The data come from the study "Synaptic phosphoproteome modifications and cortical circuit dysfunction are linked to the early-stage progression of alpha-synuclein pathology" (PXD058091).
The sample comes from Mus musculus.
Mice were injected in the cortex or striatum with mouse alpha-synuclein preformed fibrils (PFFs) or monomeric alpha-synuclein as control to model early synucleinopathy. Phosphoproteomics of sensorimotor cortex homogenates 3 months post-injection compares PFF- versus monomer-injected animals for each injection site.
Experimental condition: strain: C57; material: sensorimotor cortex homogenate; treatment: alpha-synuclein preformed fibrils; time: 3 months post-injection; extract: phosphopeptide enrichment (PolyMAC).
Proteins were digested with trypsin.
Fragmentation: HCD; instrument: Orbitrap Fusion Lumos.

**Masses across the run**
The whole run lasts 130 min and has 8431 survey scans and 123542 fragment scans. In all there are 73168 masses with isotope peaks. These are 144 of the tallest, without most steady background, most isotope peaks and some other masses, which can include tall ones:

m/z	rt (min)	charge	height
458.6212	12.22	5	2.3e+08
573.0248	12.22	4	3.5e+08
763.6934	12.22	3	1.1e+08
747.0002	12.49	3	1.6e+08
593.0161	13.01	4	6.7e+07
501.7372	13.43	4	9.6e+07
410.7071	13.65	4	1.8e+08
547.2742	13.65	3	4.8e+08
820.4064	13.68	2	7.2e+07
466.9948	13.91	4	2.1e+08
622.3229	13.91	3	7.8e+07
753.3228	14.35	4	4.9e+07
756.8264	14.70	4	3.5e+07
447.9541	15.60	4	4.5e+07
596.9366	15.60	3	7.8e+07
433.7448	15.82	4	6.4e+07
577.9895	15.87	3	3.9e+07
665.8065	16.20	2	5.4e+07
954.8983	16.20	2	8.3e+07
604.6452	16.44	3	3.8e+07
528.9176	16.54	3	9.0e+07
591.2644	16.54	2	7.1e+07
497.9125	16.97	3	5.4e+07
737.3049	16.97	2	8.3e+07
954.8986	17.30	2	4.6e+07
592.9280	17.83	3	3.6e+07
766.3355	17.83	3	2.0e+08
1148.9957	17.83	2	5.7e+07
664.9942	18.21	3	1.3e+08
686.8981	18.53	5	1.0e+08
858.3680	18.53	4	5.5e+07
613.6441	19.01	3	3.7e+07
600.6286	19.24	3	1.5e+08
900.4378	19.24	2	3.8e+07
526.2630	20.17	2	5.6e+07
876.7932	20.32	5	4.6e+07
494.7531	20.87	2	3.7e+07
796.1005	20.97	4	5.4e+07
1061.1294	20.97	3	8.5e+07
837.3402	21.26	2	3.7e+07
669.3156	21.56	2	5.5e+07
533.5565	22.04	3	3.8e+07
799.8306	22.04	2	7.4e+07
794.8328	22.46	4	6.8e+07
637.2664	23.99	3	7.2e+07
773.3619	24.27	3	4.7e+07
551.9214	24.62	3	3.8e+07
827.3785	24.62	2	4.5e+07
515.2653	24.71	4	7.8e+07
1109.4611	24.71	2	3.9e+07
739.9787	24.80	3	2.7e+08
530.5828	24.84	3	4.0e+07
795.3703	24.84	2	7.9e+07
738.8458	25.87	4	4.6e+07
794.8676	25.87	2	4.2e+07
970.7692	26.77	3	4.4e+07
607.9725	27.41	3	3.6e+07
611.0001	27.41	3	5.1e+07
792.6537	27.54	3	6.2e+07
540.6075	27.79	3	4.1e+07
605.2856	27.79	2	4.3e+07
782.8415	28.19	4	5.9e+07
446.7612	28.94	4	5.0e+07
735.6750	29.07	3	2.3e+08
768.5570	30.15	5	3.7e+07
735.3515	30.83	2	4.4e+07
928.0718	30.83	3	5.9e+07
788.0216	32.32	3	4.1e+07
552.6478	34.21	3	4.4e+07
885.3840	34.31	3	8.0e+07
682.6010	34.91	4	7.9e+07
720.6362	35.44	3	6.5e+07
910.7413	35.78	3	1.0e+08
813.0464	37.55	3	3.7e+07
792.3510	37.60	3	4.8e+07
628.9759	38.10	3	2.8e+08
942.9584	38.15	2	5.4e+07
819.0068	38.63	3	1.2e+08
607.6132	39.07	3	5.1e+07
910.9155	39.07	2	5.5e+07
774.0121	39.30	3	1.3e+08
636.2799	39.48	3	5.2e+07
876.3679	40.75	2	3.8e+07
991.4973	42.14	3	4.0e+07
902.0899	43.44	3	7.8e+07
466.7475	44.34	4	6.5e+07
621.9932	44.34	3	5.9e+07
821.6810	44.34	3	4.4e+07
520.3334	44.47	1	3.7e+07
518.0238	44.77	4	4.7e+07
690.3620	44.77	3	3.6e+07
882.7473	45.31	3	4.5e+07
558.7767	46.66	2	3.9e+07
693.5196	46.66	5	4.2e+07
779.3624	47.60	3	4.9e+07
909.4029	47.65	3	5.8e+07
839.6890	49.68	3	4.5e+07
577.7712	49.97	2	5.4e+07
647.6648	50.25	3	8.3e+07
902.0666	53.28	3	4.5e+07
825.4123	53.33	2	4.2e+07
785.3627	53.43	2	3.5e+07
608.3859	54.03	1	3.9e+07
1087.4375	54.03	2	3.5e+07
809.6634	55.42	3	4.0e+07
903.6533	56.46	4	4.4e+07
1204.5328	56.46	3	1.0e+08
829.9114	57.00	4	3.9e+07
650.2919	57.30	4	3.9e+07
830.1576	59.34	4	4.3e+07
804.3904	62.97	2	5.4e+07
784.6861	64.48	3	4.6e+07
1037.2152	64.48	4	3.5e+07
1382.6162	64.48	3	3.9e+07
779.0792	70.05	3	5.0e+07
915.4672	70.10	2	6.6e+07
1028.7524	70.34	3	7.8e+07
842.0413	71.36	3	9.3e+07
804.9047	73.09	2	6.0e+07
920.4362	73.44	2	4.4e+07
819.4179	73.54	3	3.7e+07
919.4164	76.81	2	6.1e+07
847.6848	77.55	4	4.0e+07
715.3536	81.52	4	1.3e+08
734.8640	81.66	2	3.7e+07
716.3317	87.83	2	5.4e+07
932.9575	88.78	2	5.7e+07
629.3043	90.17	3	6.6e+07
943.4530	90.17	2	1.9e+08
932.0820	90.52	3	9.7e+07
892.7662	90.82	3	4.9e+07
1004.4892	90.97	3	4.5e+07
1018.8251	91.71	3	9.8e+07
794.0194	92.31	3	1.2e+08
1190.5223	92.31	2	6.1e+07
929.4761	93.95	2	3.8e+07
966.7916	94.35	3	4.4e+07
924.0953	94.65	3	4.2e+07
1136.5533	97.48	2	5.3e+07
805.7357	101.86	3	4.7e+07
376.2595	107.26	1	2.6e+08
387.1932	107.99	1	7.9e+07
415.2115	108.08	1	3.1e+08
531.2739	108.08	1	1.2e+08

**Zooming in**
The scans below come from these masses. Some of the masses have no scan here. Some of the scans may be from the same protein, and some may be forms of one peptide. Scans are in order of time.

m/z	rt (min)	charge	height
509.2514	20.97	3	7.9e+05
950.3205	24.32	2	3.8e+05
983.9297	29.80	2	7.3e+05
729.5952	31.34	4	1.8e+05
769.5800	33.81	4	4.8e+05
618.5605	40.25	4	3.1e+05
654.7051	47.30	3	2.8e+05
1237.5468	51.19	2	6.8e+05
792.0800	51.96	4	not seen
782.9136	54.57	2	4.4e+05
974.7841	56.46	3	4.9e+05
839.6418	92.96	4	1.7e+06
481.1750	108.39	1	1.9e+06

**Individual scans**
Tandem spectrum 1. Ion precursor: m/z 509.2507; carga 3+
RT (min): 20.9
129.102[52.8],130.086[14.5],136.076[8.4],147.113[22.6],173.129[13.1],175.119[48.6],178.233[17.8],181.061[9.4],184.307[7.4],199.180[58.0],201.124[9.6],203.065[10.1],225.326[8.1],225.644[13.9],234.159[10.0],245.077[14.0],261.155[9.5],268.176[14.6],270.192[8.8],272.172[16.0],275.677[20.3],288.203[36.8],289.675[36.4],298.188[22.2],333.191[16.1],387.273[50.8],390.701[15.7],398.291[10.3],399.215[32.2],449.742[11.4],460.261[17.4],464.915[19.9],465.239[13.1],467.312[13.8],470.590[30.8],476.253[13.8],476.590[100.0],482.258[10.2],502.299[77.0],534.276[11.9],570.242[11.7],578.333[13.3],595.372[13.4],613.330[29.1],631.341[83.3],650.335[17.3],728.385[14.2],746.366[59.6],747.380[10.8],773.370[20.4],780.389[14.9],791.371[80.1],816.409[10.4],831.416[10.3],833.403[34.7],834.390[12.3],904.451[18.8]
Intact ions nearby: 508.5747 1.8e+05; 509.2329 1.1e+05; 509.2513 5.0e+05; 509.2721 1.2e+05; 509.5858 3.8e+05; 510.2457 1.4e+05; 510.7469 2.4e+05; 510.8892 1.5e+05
First choice: KRLS[Phospho]QSDEDVIR (prob. 99%)
Fragment assignments: 175.12 is y1 | 203.07 is int(SD) | 234.16 is b4-H3PO4++ | 245.08 is int(DE) | 268.18 is b2-NH3 | 270.19 is y2-H2O | 288.20 is y2 | 298.19 is b5-H3PO4++ | 387.27 is y3 | 398.29 is b3 | 399.22 is b7-H3PO4++ | 467.31 is b4-H3PO4 | 476.59 is parent-H3PO4+++ | 502.30 is y4 | 570.24 is b9++ | 595.37 is b5-H3PO4 | 613.33 is y5-H2O | 631.34 is y5 | 650.34 is y11-H3PO4++ | 746.37 is y6 | 780.39 is b6 | 833.40 is y7

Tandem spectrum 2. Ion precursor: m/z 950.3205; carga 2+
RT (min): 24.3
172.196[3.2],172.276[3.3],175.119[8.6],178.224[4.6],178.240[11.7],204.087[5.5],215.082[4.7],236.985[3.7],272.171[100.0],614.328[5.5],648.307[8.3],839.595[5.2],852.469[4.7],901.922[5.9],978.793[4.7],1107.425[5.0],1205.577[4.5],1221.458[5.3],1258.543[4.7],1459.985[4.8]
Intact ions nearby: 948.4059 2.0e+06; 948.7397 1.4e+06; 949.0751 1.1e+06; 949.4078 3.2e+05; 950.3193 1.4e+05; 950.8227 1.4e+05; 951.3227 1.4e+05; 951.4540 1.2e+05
First choice: MTSC[Carbamidomethyl]TNDS[Phospho]C[Carbamidomethyl]DFNDPR (prob. 85%)
Fragment assignments: 175.12 is y1 | 215.08 is b2-H2O | 272.17 is y2 | 648.31 is y5 | 1107.43 is y9-H3PO4 | 1221.46 is y10-H3PO4

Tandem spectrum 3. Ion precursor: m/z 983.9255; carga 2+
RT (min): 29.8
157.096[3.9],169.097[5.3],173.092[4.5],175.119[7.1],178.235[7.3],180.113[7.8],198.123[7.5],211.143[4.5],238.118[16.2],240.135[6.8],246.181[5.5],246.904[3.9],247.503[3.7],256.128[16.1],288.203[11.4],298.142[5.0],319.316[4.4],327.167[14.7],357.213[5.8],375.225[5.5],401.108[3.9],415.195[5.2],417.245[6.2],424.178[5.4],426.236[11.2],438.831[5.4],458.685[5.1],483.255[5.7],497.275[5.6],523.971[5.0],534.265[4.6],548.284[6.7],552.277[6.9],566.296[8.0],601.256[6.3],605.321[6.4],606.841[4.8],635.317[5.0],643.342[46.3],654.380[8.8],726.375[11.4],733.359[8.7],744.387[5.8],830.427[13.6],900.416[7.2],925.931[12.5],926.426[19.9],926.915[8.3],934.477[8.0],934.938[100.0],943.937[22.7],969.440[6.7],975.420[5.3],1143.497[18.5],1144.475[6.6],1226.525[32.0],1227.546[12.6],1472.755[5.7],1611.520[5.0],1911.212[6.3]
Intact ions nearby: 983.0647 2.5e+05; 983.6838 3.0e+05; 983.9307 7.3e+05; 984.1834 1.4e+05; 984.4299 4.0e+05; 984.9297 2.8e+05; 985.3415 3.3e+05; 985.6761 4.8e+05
First choice: REEGEAVEAGDT[Phospho]PEELR (prob. 99%)
Fragment assignments: 175.12 is y1 | 288.20 is y2 | 415.20 is b3 | 417.25 is y3 | 601.26 is b5 | 643.34 is y5 | 726.38 is y6-H3PO4 | 900.42 is b8 | 934.94 is parent-H3PO4++ | 975.42 is parent-NH3++ | 1143.50 is b11 | 1226.53 is b12-H3PO4

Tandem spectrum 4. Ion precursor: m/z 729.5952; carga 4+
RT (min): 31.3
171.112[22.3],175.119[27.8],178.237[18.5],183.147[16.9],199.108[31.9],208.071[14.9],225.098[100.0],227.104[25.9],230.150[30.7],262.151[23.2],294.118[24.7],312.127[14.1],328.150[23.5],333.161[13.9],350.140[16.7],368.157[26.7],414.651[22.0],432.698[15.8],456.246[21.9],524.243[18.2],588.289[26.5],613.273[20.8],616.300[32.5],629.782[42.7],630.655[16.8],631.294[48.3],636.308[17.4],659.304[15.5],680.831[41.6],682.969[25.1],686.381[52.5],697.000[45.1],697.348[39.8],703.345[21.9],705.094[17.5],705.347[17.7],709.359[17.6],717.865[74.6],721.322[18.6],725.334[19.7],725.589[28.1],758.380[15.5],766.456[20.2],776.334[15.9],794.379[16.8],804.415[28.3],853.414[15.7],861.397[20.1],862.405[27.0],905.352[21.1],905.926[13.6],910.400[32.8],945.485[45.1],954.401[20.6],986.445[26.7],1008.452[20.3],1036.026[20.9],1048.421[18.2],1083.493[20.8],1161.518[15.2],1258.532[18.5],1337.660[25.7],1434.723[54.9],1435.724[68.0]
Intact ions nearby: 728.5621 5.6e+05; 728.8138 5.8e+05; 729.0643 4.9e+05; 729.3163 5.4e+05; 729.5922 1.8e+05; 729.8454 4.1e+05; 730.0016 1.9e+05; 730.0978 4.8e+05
First choice: SHSPTHT[Phospho]PTPETKPPTEDELHQQIK (prob. 50%); else SHS[Phospho]PTHTPTPETKPPTEDELHQQIK (prob. 20%); else SHSPT[Phospho]HTPTPETKPPTEDELHQQIK (prob. 10%); else SHSPTHTPT[Phospho]PETKPPTEDELHQQIK (prob. 10%)
The site of the modification is ambiguous.
Fragment assignments for the leading candidate: 225.10 is b2 | 294.12 is b3-H2O | 312.13 is b3 | 328.15 is int(TPE) | 414.65 is b7++ | 456.25 is int(PETK) | 630.66 is y16+++ | 705.09 is parent-H3PO4++++ | 705.35 is parent-H3PO4++++ isotope | 709.36 is y12-NH3++ | 717.87 is y12++ | 725.33 is parent-NH3++++ | 725.59 is parent-NH3++++ isotope | 766.46 is y6 | 945.49 is y16++ | 1036.03 is y18-NH3++ | 1337.66 is y11 | 1434.72 is y12 | 1435.72 is y12 isotope

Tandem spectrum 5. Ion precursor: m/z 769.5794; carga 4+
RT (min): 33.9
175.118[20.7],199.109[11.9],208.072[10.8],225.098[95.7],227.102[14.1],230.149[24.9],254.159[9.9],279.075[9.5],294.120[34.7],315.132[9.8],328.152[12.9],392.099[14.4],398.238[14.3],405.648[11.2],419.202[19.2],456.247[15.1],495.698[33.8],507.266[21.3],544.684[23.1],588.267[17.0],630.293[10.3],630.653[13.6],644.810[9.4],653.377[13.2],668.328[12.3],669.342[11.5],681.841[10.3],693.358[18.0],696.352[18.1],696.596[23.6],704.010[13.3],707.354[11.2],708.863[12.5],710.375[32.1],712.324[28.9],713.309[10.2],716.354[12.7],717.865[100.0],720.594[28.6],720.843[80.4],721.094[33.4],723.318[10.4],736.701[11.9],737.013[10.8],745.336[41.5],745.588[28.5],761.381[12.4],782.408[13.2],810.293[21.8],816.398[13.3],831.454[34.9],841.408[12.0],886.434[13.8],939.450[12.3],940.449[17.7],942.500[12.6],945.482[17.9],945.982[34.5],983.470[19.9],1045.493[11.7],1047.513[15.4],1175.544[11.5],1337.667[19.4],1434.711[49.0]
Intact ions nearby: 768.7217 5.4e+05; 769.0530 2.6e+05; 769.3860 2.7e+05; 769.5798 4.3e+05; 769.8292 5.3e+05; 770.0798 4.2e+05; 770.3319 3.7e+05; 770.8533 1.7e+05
First choice: SHS[Phospho]PTHT[Phospho]PT[Phospho]PETKPPTEDELHQQIK (prob. 65%); else SHS[Phospho]PT[Phospho]HTPT[Phospho]PETKPPTEDELHQQIK (prob. 20%)
The site of the modification is ambiguous.
Fragment assignments for the leading candidate: 225.10 is b2 | 294.12 is b3-H3PO4 | 328.15 is int(PET) | 392.10 is b3 | 405.65 is b7-H3PO4++ | 456.25 is int(PETK) | 507.27 is int(LHQQ) | 544.68 is b9-H3PO4++ | 630.65 is y16+++ | 653.38 is y5 | 669.34 is y11++ | 708.86 is y12-H2O++ | 717.87 is y12++ | 810.29 is b7-H3PO4 | 945.48 is y16++ | 945.98 is y16++ isotope | 1337.67 is y11 | 1434.71 is y12

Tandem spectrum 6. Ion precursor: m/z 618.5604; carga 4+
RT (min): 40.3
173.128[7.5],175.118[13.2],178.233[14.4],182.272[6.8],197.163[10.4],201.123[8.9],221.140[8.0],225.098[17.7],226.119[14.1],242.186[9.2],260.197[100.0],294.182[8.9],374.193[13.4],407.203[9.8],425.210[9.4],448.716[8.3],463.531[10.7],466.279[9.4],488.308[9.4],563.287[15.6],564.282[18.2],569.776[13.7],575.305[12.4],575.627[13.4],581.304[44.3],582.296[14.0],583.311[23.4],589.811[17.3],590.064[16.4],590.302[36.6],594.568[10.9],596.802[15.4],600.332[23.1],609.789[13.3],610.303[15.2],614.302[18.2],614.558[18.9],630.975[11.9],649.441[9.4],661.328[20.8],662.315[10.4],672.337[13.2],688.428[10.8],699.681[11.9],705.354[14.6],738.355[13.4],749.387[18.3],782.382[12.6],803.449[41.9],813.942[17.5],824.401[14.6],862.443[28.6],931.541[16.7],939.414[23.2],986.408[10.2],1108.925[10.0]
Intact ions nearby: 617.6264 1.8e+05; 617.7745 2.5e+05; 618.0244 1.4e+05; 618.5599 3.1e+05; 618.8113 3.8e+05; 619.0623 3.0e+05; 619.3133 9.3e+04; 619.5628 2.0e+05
First choice: KIDSHPS[Phospho]PSHSSTVKDSLIDLK (prob. 80%)
Fragment assignments: 242.19 is b2 | 260.20 is y2 | 374.19 is b7-H3PO4++ | 466.28 is y8++ | 488.31 is y4 | 563.29 is b5-H2O | 564.28 is b5-NH3 | 581.30 is b5 | 614.30 is parent-NH3++++ | 614.56 is parent-NH3++++ isotope | 630.98 is y17+++ | 661.33 is b6-NH3 | 688.43 is y6 | 699.68 is b19+++ | 803.45 is y7 | 813.94 is y15++ | 931.54 is y8

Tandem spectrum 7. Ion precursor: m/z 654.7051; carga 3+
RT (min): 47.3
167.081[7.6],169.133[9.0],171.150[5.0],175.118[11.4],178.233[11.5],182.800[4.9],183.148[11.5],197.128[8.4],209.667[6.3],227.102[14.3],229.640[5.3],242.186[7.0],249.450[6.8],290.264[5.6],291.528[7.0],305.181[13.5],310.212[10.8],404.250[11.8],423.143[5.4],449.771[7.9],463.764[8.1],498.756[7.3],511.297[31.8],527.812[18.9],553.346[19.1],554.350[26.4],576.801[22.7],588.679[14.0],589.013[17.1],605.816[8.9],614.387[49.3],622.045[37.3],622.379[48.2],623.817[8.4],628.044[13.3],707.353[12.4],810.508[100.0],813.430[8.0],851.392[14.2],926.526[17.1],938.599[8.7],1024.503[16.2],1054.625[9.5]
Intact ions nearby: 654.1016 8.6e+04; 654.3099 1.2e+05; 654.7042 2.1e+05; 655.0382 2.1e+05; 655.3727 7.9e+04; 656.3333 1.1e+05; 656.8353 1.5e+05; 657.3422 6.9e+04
First choice: KLRS[Phospho]VSC[Carbamidomethyl]LKPVPIVGTK (prob. 50%); else KLRSVS[Phospho]C[Carbamidomethyl]LKPVPIVGTK (prob. 40%)
The site of the modification is ambiguous.
Fragment assignments for the leading candidate: 169.13 is int(PV-CO) | 197.13 is int(PV) | 242.19 is b2 | 305.18 is y3 | 310.21 is int(VPI) | 404.25 is y4 | 463.76 is b8-H3PO4++ | 527.81 is b9-H3PO4++ | 576.80 is b9++ | 614.39 is y6 | 622.05 is parent-H3PO4+++ | 622.38 is parent-H3PO4+++ isotope | 810.51 is y8 | 926.53 is b8-H3PO4 | 938.60 is y9 | 1024.50 is b8 | 1054.63 is b9-H3PO4

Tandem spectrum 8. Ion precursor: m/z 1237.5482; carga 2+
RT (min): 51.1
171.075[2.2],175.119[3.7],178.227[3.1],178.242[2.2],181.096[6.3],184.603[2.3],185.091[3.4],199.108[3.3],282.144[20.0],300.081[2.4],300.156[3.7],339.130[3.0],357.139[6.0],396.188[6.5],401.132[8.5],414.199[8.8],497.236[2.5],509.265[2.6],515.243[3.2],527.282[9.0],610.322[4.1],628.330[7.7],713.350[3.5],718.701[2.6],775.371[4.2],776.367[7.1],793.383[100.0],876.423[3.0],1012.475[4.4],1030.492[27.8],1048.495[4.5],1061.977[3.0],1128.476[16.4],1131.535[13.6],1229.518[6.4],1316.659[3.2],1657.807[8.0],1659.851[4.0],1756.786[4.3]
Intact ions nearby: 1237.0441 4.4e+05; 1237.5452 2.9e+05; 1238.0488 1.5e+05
First choice: no reliable match

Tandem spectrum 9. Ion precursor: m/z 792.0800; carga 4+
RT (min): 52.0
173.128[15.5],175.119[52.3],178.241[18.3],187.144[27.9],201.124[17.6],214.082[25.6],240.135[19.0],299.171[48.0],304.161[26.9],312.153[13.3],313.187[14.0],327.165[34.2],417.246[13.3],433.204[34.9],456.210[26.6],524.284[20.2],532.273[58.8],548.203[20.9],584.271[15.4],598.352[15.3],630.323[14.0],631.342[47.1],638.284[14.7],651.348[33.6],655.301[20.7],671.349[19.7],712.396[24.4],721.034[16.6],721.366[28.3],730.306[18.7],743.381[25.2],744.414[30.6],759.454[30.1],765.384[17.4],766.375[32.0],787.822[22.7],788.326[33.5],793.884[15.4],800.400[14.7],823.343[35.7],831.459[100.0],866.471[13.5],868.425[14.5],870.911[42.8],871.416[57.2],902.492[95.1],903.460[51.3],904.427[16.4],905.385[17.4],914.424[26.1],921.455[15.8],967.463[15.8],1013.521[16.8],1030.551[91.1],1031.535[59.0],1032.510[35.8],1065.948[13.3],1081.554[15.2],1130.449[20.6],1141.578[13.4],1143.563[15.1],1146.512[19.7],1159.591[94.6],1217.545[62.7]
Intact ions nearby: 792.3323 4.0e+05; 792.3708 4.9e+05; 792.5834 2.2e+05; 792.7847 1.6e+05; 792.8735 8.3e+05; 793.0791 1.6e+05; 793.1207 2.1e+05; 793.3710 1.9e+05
First choice: GLKEGINPGYDDYADS[Phospho]DEDQHDAYLER (prob. 90%)
Fragment assignments: 175.12 is y1 | 304.16 is y2 | 417.25 is y3 | 598.35 is b6 | 638.28 is y10++ | 651.35 is y5 | 712.40 is b7 | 730.31 is y12-H3PO4++ | 766.38 is y6 | 787.82 is parent-NH3++++ | 823.34 is y14-H3PO4++ | 866.47 is b9 | 1146.51 is y9

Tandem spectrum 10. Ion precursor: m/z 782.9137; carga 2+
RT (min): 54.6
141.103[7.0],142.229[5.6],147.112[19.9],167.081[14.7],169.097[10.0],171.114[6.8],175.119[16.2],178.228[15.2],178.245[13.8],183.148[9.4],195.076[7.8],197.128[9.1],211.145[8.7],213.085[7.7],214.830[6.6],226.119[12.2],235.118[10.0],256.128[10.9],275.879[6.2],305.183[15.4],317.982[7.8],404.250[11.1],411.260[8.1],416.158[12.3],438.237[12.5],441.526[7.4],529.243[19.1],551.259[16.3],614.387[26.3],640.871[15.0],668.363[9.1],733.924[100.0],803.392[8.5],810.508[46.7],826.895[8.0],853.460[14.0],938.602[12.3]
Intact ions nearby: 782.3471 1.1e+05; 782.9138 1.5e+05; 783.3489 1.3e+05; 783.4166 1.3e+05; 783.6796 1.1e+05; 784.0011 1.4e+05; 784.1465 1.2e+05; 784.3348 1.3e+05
First choice: SVS[Phospho]C[Carbamidomethyl]LKPVPIVGTK (prob. 85%); else S[Phospho]VSC[Carbamidomethyl]LKPVPIVGTK (prob. 15%)
The site of the modification is ambiguous.
Fragment assignments for the leading candidate: 147.11 is y1 | 169.10 is b2-H2O | 183.15 is int(PI-CO) | 197.13 is int(PV) | 211.15 is int(PI) | 256.13 is b3-H3PO4 | 305.18 is y3 | 404.25 is y4 | 416.16 is b4-H3PO4 | 529.24 is b5-H3PO4 | 614.39 is y6 | 640.87 is y12-H3PO4++ | 733.92 is parent-H3PO4++ | 810.51 is y8 | 853.46 is b8-H3PO4 | 938.60 is y9

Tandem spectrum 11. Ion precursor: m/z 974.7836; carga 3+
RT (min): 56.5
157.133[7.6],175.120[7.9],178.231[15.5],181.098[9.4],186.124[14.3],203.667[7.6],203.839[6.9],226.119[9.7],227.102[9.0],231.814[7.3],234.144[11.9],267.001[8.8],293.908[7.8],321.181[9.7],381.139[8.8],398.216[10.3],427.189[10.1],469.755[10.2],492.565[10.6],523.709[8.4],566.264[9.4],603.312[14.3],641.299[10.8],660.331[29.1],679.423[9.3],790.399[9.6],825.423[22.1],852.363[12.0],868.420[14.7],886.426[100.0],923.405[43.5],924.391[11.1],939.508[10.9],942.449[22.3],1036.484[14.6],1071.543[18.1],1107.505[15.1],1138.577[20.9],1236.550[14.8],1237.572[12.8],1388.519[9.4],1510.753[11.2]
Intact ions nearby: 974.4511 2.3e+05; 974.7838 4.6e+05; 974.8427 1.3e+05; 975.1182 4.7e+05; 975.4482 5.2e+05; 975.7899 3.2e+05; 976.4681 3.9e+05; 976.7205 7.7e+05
First choice: TRAS[Phospho]NELALAELEEDEGKPEGPANSSK (prob. 85%); else T[Phospho]RASNELALAELEEDEGKPEGPANSSK (prob. 15%)
The site of the modification is ambiguous.
Fragment assignments for the leading candidate: 186.12 is int(GK) | 226.12 is int(GPA) | 227.10 is int(PE) | 234.14 is y2 | 321.18 is y3 | 398.22 is b4-H3PO4 | 469.76 is b9-H3PO4++ | 603.31 is y6 | 641.30 is b6-H3PO4 | 660.33 is y7 | 825.42 is b8-H3PO4 | 852.36 is b7 | 868.42 is y9-H2O | 886.43 is y9 | 923.41 is b8 | 1036.48 is b9 | 1071.54 is y11 | 1107.51 is b10 | 1138.58 is b11-H3PO4 | 1236.55 is b11

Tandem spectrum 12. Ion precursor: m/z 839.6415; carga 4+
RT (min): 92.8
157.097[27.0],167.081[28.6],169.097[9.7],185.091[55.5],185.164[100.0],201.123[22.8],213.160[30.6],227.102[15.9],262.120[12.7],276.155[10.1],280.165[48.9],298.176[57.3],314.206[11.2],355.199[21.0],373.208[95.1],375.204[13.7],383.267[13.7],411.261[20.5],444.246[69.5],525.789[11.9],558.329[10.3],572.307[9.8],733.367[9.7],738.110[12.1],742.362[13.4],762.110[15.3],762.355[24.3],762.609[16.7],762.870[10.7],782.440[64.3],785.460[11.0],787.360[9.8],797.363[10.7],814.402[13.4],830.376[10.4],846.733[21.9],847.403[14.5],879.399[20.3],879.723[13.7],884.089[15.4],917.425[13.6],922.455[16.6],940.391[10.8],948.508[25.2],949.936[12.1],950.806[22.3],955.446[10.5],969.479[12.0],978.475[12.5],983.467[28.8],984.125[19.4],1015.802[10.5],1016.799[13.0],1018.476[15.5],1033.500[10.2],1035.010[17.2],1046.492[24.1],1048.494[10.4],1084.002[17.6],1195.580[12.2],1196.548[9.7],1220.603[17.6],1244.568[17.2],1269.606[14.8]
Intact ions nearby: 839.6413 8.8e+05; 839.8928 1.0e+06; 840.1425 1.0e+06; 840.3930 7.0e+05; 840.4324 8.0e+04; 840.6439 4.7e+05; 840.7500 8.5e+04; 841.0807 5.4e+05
First choice: IVPS[Phospho]LLFNLQHVEEAESRS[Phospho]PS[Phospho]PLQAPEK (prob. 50%); else IVPSLLFNLQHVEEAES[Phospho]RS[Phospho]PS[Phospho]PLQAPEK (prob. 20%); else IVPS[Phospho]LLFNLQHVEEAES[Phospho]RSPS[Phospho]PLQAPEK (prob. 15%)
The site of the modification is ambiguous.
Fragment assignments for the leading candidate: 185.16 is a2 | 213.16 is b2 | 276.16 is y2 | 355.20 is y3-H2O | 373.21 is y3 | 375.20 is int(LFN) | 444.25 is y4 | 572.31 is y5 | 782.44 is y7 | 948.51 is y9-H3PO4 | 1046.49 is y9

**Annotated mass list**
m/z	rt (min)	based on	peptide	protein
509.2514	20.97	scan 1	KRLS[Phospho]QSDEDVIR	Wdr26
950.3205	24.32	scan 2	MTSC[Carbamidomethyl]TNDS[Phospho]C[Carbamidomethyl]DFNDPR	Atp8a2
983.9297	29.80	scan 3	REEGEAVEAGDT[Phospho]PEELR	Ptpn23
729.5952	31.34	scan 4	SHSPTHT[Phospho]PTPETKPPTEDELHQQIK (site uncertain)	Rgs7
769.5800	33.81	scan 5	SHS[Phospho]PTHT[Phospho]PT[Phospho]PETKPPTEDELHQQIK (site uncertain)	Rgs7
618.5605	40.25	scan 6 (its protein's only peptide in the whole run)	KIDSHPS[Phospho]PSHSSTVKDSLIDLK (uncertain)	Thoc2, if the peptide is right (rests on one peptide)
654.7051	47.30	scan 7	KLRS[Phospho]VSC[Carbamidomethyl]LKPVPIVGTK (site uncertain)	Sccpdh
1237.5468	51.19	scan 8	unassigned	-
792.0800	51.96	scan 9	GLKEGINPGYDDYADS[Phospho]DEDQHDAYLER	Ssrp1
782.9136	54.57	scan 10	SVS[Phospho]C[Carbamidomethyl]LKPVPIVGTK (site uncertain)	Sccpdh
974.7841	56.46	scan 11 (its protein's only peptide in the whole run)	TRAS[Phospho]NELALAELEEDEGKPEGPANSSK (site uncertain)	Rab15 (rests on one peptide)
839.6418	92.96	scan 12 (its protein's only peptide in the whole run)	IVPS[Phospho]LLFNLQHVEEAESRS[Phospho]PS[Phospho]PLQAPEK (site uncertain)	Efr3b (rests on one peptide)
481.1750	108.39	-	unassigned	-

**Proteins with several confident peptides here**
- Scans 7 and 10: 2 peptides of Saccharopine dehydrogenase-like oxidoreductase (Sccpdh, Q8R127). These scans cover residues 212-228 of its 429 residues.